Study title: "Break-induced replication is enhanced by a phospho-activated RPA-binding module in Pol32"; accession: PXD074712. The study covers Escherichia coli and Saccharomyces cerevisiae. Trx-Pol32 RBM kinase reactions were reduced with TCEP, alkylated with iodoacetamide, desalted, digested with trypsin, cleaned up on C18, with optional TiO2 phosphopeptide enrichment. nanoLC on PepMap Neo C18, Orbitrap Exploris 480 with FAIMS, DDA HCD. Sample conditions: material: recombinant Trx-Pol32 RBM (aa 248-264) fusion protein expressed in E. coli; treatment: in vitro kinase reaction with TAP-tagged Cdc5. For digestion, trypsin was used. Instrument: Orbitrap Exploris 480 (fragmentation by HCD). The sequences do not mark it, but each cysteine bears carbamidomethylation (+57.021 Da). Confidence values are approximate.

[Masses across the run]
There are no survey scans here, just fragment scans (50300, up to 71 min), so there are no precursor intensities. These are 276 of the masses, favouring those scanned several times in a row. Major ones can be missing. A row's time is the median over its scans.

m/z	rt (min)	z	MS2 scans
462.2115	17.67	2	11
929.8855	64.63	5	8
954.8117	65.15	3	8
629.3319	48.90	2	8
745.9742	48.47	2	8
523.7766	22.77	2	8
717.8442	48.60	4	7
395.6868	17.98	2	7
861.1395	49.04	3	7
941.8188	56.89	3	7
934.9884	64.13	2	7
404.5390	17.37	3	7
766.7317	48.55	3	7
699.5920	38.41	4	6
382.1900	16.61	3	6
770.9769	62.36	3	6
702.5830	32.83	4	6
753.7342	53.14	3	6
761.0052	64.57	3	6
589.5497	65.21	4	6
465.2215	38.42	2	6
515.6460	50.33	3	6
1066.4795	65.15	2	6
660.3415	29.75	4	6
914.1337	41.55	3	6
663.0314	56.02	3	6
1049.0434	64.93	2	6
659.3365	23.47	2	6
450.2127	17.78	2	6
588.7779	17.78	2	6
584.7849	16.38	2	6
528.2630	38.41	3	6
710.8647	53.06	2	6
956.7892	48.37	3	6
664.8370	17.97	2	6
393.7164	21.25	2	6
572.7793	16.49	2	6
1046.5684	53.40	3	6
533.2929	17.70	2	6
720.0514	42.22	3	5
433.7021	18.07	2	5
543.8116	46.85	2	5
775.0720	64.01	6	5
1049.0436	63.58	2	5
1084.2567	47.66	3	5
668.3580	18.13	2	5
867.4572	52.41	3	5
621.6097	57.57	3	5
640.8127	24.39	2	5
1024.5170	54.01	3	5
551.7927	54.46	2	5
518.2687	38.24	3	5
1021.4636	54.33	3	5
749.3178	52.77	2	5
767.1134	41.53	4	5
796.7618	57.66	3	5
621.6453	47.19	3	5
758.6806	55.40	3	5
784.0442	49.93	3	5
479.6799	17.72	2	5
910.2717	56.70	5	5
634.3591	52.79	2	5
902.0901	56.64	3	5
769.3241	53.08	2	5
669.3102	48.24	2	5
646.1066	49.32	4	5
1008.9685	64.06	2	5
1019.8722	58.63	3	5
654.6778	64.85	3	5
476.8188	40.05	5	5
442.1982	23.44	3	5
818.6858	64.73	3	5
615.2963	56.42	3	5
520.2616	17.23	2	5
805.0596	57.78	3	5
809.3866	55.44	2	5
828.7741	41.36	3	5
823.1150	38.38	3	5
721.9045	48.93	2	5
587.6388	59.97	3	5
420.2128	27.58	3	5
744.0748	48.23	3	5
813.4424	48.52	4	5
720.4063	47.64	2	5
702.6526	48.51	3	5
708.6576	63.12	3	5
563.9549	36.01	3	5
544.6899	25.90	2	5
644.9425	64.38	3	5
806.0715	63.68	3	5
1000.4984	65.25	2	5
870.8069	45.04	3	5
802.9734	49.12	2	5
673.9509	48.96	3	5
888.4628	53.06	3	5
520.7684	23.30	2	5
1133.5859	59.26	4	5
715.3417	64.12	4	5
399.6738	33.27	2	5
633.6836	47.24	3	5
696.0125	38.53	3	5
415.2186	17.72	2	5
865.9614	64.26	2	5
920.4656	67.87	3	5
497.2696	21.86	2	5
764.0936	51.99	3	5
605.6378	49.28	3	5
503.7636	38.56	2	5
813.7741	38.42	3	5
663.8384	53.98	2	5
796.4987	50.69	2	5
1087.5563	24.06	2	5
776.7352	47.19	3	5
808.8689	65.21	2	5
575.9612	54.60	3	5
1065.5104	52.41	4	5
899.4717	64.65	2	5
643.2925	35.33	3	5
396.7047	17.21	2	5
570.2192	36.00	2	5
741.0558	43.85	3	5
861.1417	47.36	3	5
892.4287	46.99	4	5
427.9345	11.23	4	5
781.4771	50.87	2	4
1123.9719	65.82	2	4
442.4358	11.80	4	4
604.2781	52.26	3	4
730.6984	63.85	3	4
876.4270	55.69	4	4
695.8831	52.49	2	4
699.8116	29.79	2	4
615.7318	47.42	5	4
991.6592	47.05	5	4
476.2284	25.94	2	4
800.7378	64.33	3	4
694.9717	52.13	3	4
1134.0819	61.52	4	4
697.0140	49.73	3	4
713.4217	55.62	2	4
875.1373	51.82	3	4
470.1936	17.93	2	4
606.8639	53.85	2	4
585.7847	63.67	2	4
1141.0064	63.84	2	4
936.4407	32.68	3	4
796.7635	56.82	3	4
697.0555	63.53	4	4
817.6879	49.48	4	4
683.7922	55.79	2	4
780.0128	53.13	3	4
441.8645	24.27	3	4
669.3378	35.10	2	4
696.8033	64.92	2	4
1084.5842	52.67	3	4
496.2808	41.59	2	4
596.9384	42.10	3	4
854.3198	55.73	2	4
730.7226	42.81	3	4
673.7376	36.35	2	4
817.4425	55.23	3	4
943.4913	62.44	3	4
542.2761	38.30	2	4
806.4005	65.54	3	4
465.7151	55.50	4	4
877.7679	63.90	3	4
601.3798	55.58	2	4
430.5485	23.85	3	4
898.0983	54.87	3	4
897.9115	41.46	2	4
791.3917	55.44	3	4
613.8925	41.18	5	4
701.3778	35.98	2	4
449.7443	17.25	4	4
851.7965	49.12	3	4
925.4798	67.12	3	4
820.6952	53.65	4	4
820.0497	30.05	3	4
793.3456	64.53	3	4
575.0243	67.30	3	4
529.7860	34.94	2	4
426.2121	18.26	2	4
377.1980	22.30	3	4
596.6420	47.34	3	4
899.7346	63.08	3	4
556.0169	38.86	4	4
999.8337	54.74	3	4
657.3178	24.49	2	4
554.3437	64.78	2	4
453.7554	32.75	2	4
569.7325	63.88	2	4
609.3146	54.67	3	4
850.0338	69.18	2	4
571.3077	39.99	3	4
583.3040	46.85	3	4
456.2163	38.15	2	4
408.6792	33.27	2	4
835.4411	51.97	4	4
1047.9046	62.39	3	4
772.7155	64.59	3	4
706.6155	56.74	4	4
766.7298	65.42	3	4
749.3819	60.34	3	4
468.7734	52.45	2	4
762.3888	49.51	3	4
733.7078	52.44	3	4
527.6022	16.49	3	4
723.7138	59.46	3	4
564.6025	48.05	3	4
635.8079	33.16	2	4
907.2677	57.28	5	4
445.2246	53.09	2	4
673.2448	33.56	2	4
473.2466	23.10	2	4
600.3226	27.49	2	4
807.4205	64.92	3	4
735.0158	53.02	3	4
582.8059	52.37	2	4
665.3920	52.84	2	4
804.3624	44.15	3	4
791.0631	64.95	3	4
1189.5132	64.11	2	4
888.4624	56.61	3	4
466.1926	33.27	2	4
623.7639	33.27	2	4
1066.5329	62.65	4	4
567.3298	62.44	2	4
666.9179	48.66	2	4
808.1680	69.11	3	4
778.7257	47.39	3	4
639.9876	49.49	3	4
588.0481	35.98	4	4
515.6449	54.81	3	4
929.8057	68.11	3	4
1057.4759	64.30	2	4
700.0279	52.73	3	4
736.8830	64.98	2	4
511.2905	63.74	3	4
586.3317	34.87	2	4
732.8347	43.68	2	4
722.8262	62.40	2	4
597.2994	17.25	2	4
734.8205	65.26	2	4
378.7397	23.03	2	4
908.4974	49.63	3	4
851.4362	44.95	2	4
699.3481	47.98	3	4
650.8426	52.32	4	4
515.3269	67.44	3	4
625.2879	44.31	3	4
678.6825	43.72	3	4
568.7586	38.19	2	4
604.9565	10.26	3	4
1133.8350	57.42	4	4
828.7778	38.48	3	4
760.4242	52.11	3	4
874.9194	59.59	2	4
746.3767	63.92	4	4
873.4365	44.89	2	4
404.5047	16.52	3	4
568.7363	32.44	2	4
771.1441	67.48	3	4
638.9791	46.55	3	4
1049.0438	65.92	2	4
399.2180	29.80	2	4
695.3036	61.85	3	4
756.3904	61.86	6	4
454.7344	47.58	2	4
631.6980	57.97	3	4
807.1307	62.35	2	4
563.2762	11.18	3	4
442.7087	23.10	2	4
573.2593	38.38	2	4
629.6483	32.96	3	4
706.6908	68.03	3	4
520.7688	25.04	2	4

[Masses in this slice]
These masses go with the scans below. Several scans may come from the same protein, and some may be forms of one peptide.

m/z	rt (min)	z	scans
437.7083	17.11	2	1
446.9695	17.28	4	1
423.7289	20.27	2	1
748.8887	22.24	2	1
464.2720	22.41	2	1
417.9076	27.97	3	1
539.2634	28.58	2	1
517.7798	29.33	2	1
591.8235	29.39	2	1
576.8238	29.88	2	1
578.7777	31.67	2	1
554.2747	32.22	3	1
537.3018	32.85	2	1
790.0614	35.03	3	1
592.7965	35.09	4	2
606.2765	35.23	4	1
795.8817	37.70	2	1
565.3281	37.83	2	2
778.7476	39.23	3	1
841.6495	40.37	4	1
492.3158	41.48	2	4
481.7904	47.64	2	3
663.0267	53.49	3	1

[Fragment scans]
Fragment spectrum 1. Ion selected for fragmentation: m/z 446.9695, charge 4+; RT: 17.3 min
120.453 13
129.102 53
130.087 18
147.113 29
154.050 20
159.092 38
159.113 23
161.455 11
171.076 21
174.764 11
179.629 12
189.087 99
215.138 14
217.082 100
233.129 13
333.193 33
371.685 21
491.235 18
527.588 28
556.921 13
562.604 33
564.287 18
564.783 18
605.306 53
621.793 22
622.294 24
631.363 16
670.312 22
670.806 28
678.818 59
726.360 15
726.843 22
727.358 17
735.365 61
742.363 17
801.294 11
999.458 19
Best candidate: VSELNDKEQHGSQWK, confident
Marked peaks:
* 217.08 = internal-SE
* 189.09 = internal-SE-CO
* 735.37 = y12++
* 678.82 = y11++
* 129.10 = y1-H2O
* 605.31 = y5
* 159.09 = imm. W
* 333.19 = y2
* 562.60 = y14+++
* 147.11 = y1
* 622.29 = y10++ iso1
* 159.11 = a2
* 670.31 = y11-NH3++
* 726.84 = b13++
* 621.79 = y10++
* 371.69 = y6++
* 999.46 = y8
* 491.24 = y8-H2O++
* 564.78 = y9++ iso1
* 130.09 = y1-NH3
* 564.29 = y9++
* 742.36 = y6
* 726.36 = y12-H2O++

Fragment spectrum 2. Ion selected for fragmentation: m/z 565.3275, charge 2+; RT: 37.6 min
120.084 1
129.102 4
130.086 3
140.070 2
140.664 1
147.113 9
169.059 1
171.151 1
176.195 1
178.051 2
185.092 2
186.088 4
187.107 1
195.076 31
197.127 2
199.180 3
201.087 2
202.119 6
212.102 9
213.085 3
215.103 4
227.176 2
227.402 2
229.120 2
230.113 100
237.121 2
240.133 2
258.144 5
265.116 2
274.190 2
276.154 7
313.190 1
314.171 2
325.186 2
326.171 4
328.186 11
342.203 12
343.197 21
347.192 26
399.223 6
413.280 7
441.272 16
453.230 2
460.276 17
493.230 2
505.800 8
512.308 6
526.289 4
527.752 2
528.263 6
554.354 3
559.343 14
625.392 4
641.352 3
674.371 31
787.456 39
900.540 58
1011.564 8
Best candidate: TQLIDVIAEK, confident
Marked peaks:
* 230.11 = b2
* 900.54 = y8
* 787.46 = y7
* 674.37 = y6
* 347.19 = y3
* 343.20 = b3
* 460.28 = y4
* 441.27 = internal-LIDV
* 559.34 = y5
* 342.20 = internal-LID
* 328.19 = internal-IDV
* 147.11 = y1
* 212.10 = b2-H2O
* 1011.56 = y9-NH3
* 505.80 = y9-H2O++
* 276.15 = y2
* 399.22 = internal-DVIA
* 202.12 = a2
* 258.14 = y2-H2O
* 215.10 = internal-DV
* 129.10 = y1-H2O
* 326.17 = b3-NH3
* 130.09 = y1-NH3
* 199.18 = internal-LI-CO
* 213.09 = b2-NH3
* 325.19 = b3-H2O
* 227.18 = internal-LI
* 314.17 = internal-IAE
* 201.09 = internal-AE
* 229.12 = internal-ID
* 187.11 = internal-DV-CO

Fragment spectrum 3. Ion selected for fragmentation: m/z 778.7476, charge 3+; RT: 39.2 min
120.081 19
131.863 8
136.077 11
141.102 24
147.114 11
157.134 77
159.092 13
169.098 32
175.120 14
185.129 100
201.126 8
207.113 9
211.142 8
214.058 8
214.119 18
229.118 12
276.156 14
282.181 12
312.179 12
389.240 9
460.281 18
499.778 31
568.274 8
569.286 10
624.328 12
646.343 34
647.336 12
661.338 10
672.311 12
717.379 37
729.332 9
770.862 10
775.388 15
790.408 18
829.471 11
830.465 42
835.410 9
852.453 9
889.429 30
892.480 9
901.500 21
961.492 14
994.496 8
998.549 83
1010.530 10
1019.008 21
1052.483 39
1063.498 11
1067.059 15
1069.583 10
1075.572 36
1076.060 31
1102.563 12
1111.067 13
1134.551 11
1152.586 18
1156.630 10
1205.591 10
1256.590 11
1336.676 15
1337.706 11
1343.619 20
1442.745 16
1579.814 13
Best candidate: IALDGATLHTNASAPALAGEALEK, confident
Marked peaks:
* 185.13 = b2
* 998.55 = y10
* 157.13 = a2
* 830.47 = y8
* 717.38 = y7
* 1075.57 = y22++
* 646.34 = y6
* 169.10 = internal-AP
* 499.78 = y10++
* 141.10 = internal-AP-CO
* 1019.01 = y21++
* 901.50 = y9
* 460.28 = y4
* 790.41 = y16++
* 1442.75 = y15
* 1336.68 = b14
* 1067.06 = y22-NH3++
* 276.16 = y2
* 961.49 = y20++
* 1111.07 = y23++
* 1579.81 = y16
* 282.18 = internal-PAL
* 1102.56 = y23-NH3++
* 624.33 = b7-H2O
* 229.12 = internal-LD
* 147.11 = y1
* 1069.58 = y11
* 1156.63 = y12
* 389.24 = y3
* 892.48 = b9
* 201.13 = internal-LD-CO

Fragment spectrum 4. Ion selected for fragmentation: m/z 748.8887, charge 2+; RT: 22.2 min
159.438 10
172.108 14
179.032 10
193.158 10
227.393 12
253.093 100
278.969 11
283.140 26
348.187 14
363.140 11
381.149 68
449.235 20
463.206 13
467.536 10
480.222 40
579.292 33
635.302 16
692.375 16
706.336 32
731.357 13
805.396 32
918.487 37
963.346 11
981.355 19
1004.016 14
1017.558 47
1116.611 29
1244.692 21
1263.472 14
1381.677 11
Best candidate: DHQVVIVAGETGSGK, confident
Marked peaks:
* 253.09 = b2
* 381.15 = b3
* 1017.56 = y11
* 480.22 = b4
* 918.49 = y10
* 579.29 = b5
* 706.34 = y8
* 805.40 = y9
* 1116.61 = y12
* 1244.69 = y13
* 449.24 = y5
* 692.38 = b6
* 635.30 = y7
* 348.19 = y4
* 363.14 = b3-H2O

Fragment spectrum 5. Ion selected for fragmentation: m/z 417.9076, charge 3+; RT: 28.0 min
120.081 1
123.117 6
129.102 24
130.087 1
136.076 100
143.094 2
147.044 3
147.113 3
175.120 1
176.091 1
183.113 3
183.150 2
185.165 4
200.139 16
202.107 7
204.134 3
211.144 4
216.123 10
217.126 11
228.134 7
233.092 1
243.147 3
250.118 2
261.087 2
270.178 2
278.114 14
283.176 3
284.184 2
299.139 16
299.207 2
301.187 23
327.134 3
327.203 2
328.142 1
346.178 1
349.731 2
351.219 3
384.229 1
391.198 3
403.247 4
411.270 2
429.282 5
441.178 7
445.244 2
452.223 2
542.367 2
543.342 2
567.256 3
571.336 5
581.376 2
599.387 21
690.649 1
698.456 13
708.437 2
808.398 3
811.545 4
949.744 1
Best candidate: YYNLVGIKPGK, confident
Marked peaks:
* 136.08 = imm. Y
* 129.10 = y1-H2O
* 301.19 = y3
* 599.39 = y6
* 299.14 = a2
* 200.14 = internal-NL-CO
* 278.11 = internal-YN
* 698.46 = y7
* 228.13 = internal-NL
* 441.18 = b3
* 429.28 = y4
* 811.55 = y8
* 327.13 = b2
* 391.20 = internal-YNL
* 147.11 = y1
* 283.18 = y3-H2O
* 204.13 = y2
* 411.27 = y4-H2O
* 327.20 = internal-NLV
* 299.21 = internal-GIK
* 349.73 = y7++
* 542.37 = y5
* 250.12 = internal-YN-CO
* 130.09 = y1-NH3

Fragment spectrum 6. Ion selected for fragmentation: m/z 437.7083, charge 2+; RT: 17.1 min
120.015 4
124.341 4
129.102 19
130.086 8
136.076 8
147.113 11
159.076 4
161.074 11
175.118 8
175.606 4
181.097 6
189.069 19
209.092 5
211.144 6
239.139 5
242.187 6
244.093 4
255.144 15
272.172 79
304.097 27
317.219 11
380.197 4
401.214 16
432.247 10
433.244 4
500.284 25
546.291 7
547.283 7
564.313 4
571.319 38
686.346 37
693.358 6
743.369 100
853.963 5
Best candidate: MGDAVEPR, confident
Marked peaks:
* 743.37 = y7
* 272.17 = y2
* 571.32 = y5
* 686.35 = y6
* 304.10 = b3
* 500.28 = y4
* 189.07 = b2
* 401.21 = y3
* 255.14 = y2-NH3
* 161.07 = a2
* 175.12 = y1
* 244.09 = internal-GDA

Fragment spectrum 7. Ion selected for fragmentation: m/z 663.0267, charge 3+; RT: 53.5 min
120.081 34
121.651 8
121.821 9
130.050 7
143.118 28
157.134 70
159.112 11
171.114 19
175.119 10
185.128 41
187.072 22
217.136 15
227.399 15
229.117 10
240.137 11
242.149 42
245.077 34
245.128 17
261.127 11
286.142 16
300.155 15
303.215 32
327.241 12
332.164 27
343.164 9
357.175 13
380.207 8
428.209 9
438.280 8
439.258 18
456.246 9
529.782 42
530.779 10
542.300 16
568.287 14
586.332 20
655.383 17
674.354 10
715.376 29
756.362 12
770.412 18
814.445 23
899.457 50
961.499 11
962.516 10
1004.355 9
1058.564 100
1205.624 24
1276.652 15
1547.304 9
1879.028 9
Best candidate: ALGLGDIAAFPFVEAPDKR, confident
Marked peaks:
* 1058.56 = y9
* 157.13 = a2
* 242.15 = b3
* 529.78 = y9++
* 185.13 = b2
* 120.08 = imm. F
* 303.22 = y2
* 715.38 = y6
* 143.12 = internal-LG-CO
* 1205.62 = y10
* 814.45 = y7
* 586.33 = y5
* 171.11 = internal-LG
* 245.13 = internal-FP
* 1276.65 = y11
* 300.16 = internal-DIA
* 357.18 = internal-GDIA
* 961.50 = y8
* 674.35 = y12++
* 229.12 = internal-DI
* 175.12 = y1

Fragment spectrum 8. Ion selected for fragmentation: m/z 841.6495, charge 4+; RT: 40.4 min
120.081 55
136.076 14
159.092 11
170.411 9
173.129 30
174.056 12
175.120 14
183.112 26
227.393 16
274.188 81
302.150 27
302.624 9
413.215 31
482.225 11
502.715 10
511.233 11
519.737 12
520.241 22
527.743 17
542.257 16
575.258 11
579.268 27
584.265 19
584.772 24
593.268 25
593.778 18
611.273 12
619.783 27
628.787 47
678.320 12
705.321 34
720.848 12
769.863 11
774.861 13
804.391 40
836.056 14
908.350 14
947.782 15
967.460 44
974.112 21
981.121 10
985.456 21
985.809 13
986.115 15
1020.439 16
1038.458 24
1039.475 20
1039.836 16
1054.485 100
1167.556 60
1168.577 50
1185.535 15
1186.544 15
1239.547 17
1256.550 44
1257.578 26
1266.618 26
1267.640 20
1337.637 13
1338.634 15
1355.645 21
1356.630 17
Best candidate: unassigned

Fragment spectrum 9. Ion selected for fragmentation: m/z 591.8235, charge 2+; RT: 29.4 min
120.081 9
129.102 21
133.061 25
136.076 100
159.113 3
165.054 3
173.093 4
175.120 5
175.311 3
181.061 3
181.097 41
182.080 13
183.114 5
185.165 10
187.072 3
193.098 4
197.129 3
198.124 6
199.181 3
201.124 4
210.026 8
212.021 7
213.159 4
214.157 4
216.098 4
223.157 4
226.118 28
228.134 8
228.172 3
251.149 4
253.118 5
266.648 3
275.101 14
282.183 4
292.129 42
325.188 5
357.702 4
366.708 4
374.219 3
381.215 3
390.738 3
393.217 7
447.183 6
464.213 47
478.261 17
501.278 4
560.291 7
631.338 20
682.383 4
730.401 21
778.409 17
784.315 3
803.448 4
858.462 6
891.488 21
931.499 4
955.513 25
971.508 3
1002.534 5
Best candidate: INPQVAWAQR, confident
Marked peaks:
* 955.51 = y8
* 730.40 = y6
* 631.34 = y5
* 478.26 = y8++
* 228.13 = b2
* 560.29 = y4
* 858.46 = y7
* 325.19 = b3
* 175.12 = y1
* 374.22 = y3

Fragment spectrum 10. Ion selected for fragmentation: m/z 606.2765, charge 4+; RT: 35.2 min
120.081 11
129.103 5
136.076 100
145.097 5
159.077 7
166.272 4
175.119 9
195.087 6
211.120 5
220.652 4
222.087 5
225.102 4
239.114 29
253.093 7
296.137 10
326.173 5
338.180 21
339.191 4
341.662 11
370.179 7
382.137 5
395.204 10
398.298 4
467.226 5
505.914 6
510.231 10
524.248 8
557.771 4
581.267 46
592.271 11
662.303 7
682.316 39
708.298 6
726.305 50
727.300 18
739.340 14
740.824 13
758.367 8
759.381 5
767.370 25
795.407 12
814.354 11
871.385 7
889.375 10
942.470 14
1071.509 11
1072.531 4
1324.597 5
Best candidate: THGVDTDYPLDHEFITGGEYR, confident
Marked peaks:
* 136.08 = imm. Y
* 726.31 = b7
* 581.27 = y5
* 682.32 = y6
* 239.11 = b2
* 767.37 = y13++
* 338.18 = y2
* 942.47 = y8
* 739.34 = internal-PLDHEF
* 740.82 = b13++
* 795.41 = y7
* 341.66 = y6++
* 120.08 = imm. F
* 592.27 = internal-PLDHE
* 814.35 = b14++
* 1071.51 = y9
* 296.14 = b3
* 395.20 = b4
* 510.23 = b5
* 889.38 = b8
* 175.12 = y1
* 524.25 = y4
* 758.37 = y13-H2O++
* 253.09 = internal-DH
* 662.30 = y11++
* 159.08 = internal-TG
* 195.09 = internal-HG
* 708.30 = b7-H2O
* 326.17 = internal-PLD
* 467.23 = y3
* 211.12 = a2
* 382.14 = internal-DHE

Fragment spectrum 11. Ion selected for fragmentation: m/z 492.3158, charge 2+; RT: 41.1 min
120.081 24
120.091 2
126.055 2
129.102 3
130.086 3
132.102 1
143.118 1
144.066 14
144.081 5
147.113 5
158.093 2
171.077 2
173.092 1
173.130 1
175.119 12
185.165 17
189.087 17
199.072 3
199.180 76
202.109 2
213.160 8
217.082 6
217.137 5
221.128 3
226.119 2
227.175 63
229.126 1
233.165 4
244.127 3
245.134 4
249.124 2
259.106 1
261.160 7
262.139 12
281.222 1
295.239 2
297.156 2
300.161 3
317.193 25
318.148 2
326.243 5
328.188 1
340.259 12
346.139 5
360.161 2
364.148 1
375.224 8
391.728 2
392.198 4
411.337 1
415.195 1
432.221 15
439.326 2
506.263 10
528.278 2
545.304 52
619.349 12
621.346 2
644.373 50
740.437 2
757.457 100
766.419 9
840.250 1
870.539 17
Best candidate: ILLVLDAAR, confident
Marked peaks:
* 757.46 = y7
* 199.18 = a2
* 227.18 = b2
* 545.30 = y5
* 644.37 = y6
* 317.19 = y3
* 870.54 = y8
* 185.17 = internal-LV-CO
* 432.22 = y4
* 340.26 = b3
* 175.12 = y1
* 213.16 = internal-LV
* 326.24 = internal-LLV
* 528.28 = y5-NH3
* 158.09 = y1-NH3
* 439.33 = b4
* 740.44 = y7-NH3
* 415.20 = y4-NH3
* 328.19 = internal-VLD

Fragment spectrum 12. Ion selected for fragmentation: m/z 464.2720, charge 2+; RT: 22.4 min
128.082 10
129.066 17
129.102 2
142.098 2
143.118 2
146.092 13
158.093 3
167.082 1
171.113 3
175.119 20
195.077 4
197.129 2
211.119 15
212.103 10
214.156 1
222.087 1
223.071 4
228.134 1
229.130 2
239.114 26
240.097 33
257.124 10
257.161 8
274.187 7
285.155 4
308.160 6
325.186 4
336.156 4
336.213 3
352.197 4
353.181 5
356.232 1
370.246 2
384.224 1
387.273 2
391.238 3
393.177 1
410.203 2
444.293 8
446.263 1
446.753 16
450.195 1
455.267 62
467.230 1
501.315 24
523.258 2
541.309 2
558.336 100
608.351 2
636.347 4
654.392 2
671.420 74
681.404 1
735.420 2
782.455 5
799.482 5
Best candidate: QQLGGGIVR, confident
Marked peaks:
* 558.34 = y6
* 671.42 = y7
* 455.27 = prec-H2O++
* 240.10 = b2-NH3
* 239.11 = b2-H2O
* 501.32 = y5
* 175.12 = y1
* 257.12 = b2
* 444.29 = y4
* 257.16 = y2-NH3
* 274.19 = y2
* 782.46 = y8-NH3
* 353.18 = b3-NH3
* 799.48 = y8
* 636.35 = b7-H2O
* 285.16 = internal-LGGG
* 352.20 = b3-H2O
* 336.21 = y7++
* 171.11 = internal-LG
* 158.09 = y1-NH3
* 523.26 = b6-H2O
* 387.27 = y3
* 410.20 = b4-NH3
* 654.39 = y7-NH3
* 541.31 = y6-NH3
* 229.13 = a2
* 370.25 = y3-NH3
* 735.42 = b8-H2O
* 143.12 = internal-LG-CO
* 228.13 = internal-LGG
* 467.23 = b5-NH3

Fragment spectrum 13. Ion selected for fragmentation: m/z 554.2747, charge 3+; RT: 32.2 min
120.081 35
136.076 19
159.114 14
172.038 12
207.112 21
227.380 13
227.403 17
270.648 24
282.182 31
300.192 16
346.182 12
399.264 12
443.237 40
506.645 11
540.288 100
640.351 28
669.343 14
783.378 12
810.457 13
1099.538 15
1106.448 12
Best candidate: VSLVYGQMNEPPGNR, confident
Marked peaks:
* 540.29 = y5
* 443.24 = y4
* 282.18 = b3-H2O
* 270.65 = y5++
* 136.08 = imm. Y
* 300.19 = b3
* 669.34 = y6
* 159.11 = a2
* 783.38 = y7
* 399.26 = b4
* 346.18 = y3

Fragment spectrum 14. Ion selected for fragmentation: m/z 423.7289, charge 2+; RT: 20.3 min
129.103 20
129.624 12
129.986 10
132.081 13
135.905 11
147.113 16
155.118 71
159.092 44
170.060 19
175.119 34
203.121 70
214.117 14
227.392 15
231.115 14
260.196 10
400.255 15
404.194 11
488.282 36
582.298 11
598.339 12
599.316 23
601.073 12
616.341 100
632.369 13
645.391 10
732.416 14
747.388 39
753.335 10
Best candidate: VMQALER, leaning
Marked peaks:
* 616.34 = y5
* 203.12 = a2
* 747.39 = y6
* 488.28 = y4
* 175.12 = y1
* 599.32 = y5-NH3
* 231.12 = b2

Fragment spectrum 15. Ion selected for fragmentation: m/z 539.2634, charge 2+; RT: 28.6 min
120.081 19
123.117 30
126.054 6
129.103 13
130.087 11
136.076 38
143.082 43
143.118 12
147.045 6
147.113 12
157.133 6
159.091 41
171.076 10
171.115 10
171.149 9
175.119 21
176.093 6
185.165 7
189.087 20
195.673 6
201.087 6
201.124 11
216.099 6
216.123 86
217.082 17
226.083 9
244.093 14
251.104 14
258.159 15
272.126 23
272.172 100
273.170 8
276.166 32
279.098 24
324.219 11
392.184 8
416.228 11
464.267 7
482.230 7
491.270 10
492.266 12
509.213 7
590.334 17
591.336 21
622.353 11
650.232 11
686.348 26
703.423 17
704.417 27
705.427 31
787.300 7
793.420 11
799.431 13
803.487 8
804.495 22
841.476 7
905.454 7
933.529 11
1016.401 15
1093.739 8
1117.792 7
Best candidate: YDIAVEDPR, fairly confident
Marked peaks:
* 272.17 = y2
* 136.08 = imm. Y
* 686.35 = y6
* 279.10 = b2
* 175.12 = y1
* 251.10 = a2
* 799.43 = y7
* 392.18 = b3

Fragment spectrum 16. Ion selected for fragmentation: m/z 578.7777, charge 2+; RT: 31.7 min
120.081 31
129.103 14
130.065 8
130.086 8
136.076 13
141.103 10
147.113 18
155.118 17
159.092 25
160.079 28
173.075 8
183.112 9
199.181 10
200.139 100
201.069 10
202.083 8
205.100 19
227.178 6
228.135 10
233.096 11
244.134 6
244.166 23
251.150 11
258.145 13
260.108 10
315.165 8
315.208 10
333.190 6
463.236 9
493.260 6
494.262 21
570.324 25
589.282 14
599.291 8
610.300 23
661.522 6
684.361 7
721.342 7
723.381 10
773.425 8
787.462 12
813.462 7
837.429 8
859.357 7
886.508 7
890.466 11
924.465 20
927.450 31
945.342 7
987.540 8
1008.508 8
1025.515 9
Best candidate: MTSNLFGMQK, confident
Marked peaks:
* 120.08 = imm. F
* 610.30 = y5
* 924.47 = y8
* 205.10 = a2
* 147.11 = y1
* 129.10 = y1-H2O
* 258.15 = y2-NH3
* 233.10 = b2
* 723.38 = y6
* 463.24 = y4
* 1025.52 = y9
* 837.43 = y7
* 130.09 = y1-NH3
* 315.17 = internal-SNL

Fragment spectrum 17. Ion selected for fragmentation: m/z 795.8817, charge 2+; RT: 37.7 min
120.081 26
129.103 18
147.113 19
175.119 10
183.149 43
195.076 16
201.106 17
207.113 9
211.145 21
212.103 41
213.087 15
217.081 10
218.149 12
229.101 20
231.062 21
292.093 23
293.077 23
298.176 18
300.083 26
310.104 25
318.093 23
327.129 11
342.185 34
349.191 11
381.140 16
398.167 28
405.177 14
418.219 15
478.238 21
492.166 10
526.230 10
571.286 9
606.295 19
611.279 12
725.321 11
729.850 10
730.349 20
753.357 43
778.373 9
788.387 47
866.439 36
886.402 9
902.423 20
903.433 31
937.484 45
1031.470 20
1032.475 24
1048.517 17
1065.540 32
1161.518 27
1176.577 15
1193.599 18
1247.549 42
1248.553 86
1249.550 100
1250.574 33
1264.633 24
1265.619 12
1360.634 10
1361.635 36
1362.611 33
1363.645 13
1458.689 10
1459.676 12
Best candidate: NPDAQQAIFQEMAK, confident
Marked peaks:
* 937.48 = y8
* 753.36 = y6
* 212.10 = b2
* 1361.64 = y12-H2O
* 866.44 = y7
* 1065.54 = y9
* 398.17 = b4
* 120.08 = imm. F
* 310.10 = b3-NH3
* 1264.63 = y11
* 478.24 = y4
* 730.35 = y13-NH3++
* 147.11 = y1
* 606.30 = y5
* 129.10 = y1-H2O
* 1193.60 = y10
* 1048.52 = y9-NH3
* 195.08 = b2-NH3
* 381.14 = b4-NH3
* 213.09 = internal-PD
* 1176.58 = y10-NH3
* 405.18 = internal-FQE
* 218.15 = y2
* 1459.68 = y13-NH3
* 611.28 = internal-PDAQQA
* 725.32 = b7
* 327.13 = b3
* 349.19 = y3
* 729.85 = y13-H2O++
* 1458.69 = y13-H2O
* 526.23 = b5

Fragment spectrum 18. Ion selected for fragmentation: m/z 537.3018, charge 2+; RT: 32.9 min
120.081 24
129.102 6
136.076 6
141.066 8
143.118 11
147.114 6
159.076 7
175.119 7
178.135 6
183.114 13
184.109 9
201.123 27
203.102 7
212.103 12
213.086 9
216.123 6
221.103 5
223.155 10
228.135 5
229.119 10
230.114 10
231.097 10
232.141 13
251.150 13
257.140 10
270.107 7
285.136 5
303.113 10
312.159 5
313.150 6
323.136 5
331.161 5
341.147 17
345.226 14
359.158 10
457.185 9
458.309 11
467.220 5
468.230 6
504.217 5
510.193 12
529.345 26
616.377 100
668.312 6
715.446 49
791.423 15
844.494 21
Best candidate: AGTEVSALLGR, confident
Marked peaks:
* 616.38 = y6
* 715.45 = y7
* 201.12 = internal-EV-CO
* 529.35 = y5
* 844.49 = y8
* 341.15 = b4-H2O
* 345.23 = y3
* 232.14 = y2
* 212.10 = b3-H2O
* 458.31 = y4
* 230.11 = b3
* 359.16 = b4
* 229.12 = internal-EV
* 231.10 = internal-TE
* 213.09 = internal-TE-H2O
* 141.07 = internal-GT-H2O
* 159.08 = internal-GT
* 203.10 = internal-TE-CO
* 175.12 = y1
* 331.16 = a4

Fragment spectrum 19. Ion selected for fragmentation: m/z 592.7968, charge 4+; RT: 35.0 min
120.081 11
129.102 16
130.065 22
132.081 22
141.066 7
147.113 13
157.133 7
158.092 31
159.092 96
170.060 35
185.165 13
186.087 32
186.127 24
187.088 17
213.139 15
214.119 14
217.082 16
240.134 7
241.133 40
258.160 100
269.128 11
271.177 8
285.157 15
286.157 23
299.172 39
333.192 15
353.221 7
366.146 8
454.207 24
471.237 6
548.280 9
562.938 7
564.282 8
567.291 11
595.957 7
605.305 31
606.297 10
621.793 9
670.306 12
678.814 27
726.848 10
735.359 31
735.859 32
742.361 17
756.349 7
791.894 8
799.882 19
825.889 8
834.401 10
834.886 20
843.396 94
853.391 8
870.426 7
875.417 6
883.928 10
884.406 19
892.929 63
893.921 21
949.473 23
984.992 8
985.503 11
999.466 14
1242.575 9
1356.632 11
Against scan 1, the neutral mass is about 583.31 Da heavier. Shared peaks include that scan's y2, y5, y6, y8, y9++, y10++, y11++ and y12++.
Best candidate: WVNALVSELNDKEQHGSQWK, confident
Marked peaks:
* 258.16 = a2
* 159.09 = imm. W
* 843.40 = y14++
* 892.93 = y15++
* 299.17 = internal-NAL
* 735.86 = y12++ iso1
* 186.09 = internal-NA
* 605.31 = y5
* 735.36 = y12++
* 158.09 = internal-NA-CO
* 678.81 = y11++
* 454.21 = b4-NH3
* 949.47 = y16++
* 286.16 = b2
* 834.89 = y14-NH3++
* 884.41 = y15-NH3++
* 799.88 = y13++
* 742.36 = y6
* 129.10 = y1-H2O
* 217.08 = internal-SE
* 285.16 = internal-VNA
* 333.19 = y2
* 214.12 = internal-VN
* 999.47 = y8
* 147.11 = y1
* 670.31 = y11-NH3++
* 567.29 = b5-NH3
* 1356.63 = y11
* 883.93 = y15-H2O++
* 834.40 = y14-H2O++
* 726.85 = y12-NH3++
* 1242.58 = y10
* 621.79 = y10++
* 548.28 = y4
* 984.99 = y17++
* 853.39 = y7-NH3
* 564.28 = y9++
* 870.43 = y7
* 471.24 = b4

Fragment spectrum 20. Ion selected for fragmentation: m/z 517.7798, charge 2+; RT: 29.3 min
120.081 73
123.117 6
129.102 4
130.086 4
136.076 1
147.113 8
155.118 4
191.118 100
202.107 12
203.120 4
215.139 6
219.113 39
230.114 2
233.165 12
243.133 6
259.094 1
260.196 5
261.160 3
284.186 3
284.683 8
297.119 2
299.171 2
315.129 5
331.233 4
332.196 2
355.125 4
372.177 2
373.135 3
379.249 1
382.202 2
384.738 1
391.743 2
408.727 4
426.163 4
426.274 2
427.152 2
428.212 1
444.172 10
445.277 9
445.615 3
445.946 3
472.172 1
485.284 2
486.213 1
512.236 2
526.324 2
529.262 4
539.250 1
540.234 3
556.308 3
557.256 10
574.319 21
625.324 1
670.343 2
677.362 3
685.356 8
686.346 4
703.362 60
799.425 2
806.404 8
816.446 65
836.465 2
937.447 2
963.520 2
Best candidate: AFIEENALK, confident
Marked peaks:
* 191.12 = a2
* 120.08 = imm. F
* 816.45 = y7
* 703.36 = y6
* 219.11 = b2
* 574.32 = y5
* 233.17 = internal-FI-CO
* 444.17 = internal-EENA
* 445.28 = y4
* 685.36 = y6-H2O
* 147.11 = y1
* 215.14 = internal-IE-CO
* 243.13 = internal-IE
* 260.20 = y2
* 315.13 = internal-ENA
* 408.73 = y7++
* 331.23 = y3
* 130.09 = y1-NH3
* 355.13 = internal-EEN-H2O
* 129.10 = y1-H2O
* 261.16 = internal-FI
* 373.14 = internal-EEN
* 556.31 = y5-H2O
* 963.52 = y8
* 299.17 = internal-NAL
* 332.20 = b3
* 799.43 = y7-NH3
* 372.18 = internal-IEE
* 297.12 = internal-ENA-H2O
* 428.21 = internal-ENAL
* 259.09 = internal-EE

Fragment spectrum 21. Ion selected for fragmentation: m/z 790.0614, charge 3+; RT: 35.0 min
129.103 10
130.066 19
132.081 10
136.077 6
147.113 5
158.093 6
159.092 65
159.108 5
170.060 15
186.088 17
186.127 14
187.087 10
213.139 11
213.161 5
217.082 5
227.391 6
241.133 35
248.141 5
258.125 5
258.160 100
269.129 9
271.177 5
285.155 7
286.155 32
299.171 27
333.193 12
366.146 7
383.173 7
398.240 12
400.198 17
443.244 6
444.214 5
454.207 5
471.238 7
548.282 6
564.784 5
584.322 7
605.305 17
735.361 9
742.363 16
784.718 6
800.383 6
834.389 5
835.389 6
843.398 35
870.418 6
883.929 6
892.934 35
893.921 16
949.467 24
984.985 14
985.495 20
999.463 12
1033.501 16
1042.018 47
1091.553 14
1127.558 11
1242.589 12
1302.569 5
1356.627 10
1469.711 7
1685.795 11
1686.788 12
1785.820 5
The same neutral mass as scan 19, at another charge and at about the same time. The peaks in common include that scan's y8, y10, y11, y12++, y14++, y15++, y16++ and y17++.
Best candidate: WVNALVSELNDKEQHGSQWK, confident
Marked peaks:
* 258.16 = a2
* 159.09 = imm. W
* 1042.02 = y18++
* 843.40 = y14++
* 892.93 = y15++
* 286.16 = b2
* 299.17 = internal-NAL
* 949.47 = y16++
* 985.50 = y17++ iso1
* 605.31 = y5
* 186.09 = internal-NA
* 400.20 = b3
* 742.36 = y6
* 1033.50 = y18-NH3++
* 1091.55 = y19++
* 984.99 = y17++
* 1686.79 = y14 iso1
* 1242.59 = y10
* 333.19 = y2
* 999.46 = y8
* 398.24 = internal-VNAL
* 1127.56 = y9
* 1685.80 = y14
* 1356.63 = y11
* 129.10 = y1-H2O
* 735.36 = y12++
* 584.32 = b5
* 383.17 = b3-NH3
* 471.24 = b4
* 285.16 = internal-VNA
* 1469.71 = y12
* 870.42 = y7
* 883.93 = y15-H2O++
* 158.09 = internal-NA-CO
* 548.28 = y4
* 443.24 = y3-H2O
* 217.08 = internal-SE
* 147.11 = y1
* 834.39 = y14-H2O++
* 454.21 = b4-NH3
* 213.16 = internal-LV

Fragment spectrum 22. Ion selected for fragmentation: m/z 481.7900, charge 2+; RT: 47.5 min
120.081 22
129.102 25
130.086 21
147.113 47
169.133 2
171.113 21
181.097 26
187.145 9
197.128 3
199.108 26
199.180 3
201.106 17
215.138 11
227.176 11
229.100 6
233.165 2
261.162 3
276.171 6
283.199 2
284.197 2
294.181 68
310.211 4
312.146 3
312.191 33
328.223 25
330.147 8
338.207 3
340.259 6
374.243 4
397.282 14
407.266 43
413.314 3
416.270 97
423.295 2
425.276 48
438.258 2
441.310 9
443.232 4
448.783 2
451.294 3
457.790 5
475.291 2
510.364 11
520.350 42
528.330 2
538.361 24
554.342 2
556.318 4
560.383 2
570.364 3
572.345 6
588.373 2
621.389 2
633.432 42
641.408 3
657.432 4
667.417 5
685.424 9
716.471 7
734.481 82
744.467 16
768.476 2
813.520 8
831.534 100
Best candidate: MPTLLLFK, confident
Marked peaks:
* 831.53 = y7
* 416.27 = y7++
* 734.48 = y6
* 294.18 = y2
* 425.28 = internal-PTLL
* 147.11 = y1
* 407.27 = y3
* 633.43 = y5
* 520.35 = y4
* 312.19 = internal-PTL
* 181.10 = internal-PT-H2O
* 199.11 = internal-PT
* 328.22 = internal-TLL
* 129.10 = y1-H2O
* 538.36 = internal-PTLLL
* 120.08 = imm. F
* 171.11 = internal-PT-CO
* 130.09 = y1-NH3
* 201.11 = a2
* 215.14 = internal-TL
* 227.18 = internal-LL
* 441.31 = internal-TLLL
* 685.42 = internal-PTLLLF
* 187.15 = internal-TL-CO
* 330.15 = b3
* 813.52 = y7-H2O
* 716.47 = y6-H2O
* 229.10 = b2
* 276.17 = y2-H2O
* 340.26 = internal-LLL
* 443.23 = b4
* 374.24 = internal-LLF
* 310.21 = internal-TLL-H2O
* 556.32 = b5
* 199.18 = internal-LL-CO
* 261.16 = internal-LF
* 197.13 = internal-TL-H2O
* 233.17 = internal-LF-CO

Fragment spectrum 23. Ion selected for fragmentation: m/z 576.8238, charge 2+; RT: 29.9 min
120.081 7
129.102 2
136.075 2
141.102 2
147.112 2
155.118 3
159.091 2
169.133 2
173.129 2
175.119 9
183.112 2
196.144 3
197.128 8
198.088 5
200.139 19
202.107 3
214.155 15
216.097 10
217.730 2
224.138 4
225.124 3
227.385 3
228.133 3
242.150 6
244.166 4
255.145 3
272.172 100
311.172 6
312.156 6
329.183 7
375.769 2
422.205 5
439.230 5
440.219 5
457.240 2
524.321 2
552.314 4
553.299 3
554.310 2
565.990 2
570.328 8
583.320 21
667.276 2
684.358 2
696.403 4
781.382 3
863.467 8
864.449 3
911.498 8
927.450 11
Best candidate: QLSQLPVDPR, confident
Marked peaks:
* 272.17 = y2
* 583.32 = y5
* 214.16 = a2
* 216.10 = internal-SQ
* 175.12 = y1
* 911.50 = y8
* 863.47 = b8-H2O
* 197.13 = internal-PV
* 570.33 = b5
* 329.18 = b3
* 242.15 = b2
* 311.17 = b3-H2O
* 312.16 = b3-NH3
* 439.23 = b4-H2O
* 198.09 = internal-SQ-H2O
* 552.31 = b5-H2O
* 224.14 = b2-H2O
* 696.40 = y6
* 225.12 = b2-NH3
* 553.30 = b5-NH3
* 255.15 = y2-NH3
* 864.45 = b8-NH3
* 169.13 = internal-PV-CO
* 457.24 = b4

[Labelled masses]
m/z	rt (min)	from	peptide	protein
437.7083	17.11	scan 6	MGDAVEPR	gyrB
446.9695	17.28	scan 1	VSELNDKEQHGSQWK	gyrB
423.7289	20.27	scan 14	VMQALER (uncertain)	yibQ, if the peptide is right
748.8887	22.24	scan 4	DHQVVIVAGETGSGK	hrpA
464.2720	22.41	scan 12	QQLGGGIVR	atpD
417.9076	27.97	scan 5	YYNLVGIKPGK	rsd
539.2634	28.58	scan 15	YDIAVEDPR	ygiQ
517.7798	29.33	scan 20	AFIEENALK	gyrB
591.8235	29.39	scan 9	INPQVAWAQR	SBA1
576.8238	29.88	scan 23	QLSQLPVDPR	hrpA
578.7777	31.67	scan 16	MTSNLFGMQK	yibQ
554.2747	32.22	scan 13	VSLVYGQMNEPPGNR	atpD
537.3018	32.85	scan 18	AGTEVSALLGR	atpD
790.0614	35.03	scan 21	WVNALVSELNDKEQHGSQWK	gyrB
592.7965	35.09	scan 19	WVNALVSELNDKEQHGSQWK	gyrB
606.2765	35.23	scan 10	THGVDTDYPLDHEFITGGEYR	gyrB
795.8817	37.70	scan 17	NPDAQQAIFQEMAK	hrpA
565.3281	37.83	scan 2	TQLIDVIAEK	hupA
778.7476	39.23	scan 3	IALDGATLHTNASAPALAGEALEK	gyrB
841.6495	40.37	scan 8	unknown	-
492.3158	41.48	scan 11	ILLVLDAAR	rsd
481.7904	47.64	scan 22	MPTLLLFK	TRX1
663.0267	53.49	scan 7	ALGLGDIAAFPFVEAPDKR	hrpA

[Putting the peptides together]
- Scans 1, 3, 6, 10, 19, 20 and 21: 6 peptides of DNA gyrase subunit B (gyrB, P0AES7). These scans cover residues 559-582, 629-648, 668-688, 781-788 and 790-798 of its 804 residues.
- Scans 4, 7, 17 and 23: 4 peptides of ATP-dependent RNA helicase HrpA (hrpA, P43329). These scans cover residues 39-52, 92-106, 442-460 and 492-501 of its 1300 residues.
- Scans 5 and 11: 2 peptides of Regulator of sigma D (rsd, P0AFX5). These scans cover residues 33-43 and 145-153 of its 158 residues.
- Scans 12, 13 and 18: 3 peptides of ATP synthase subunit beta (atpD, P0ABB6). These scans cover residues 45-53, 203-217 and 251-261 of its 460 residues.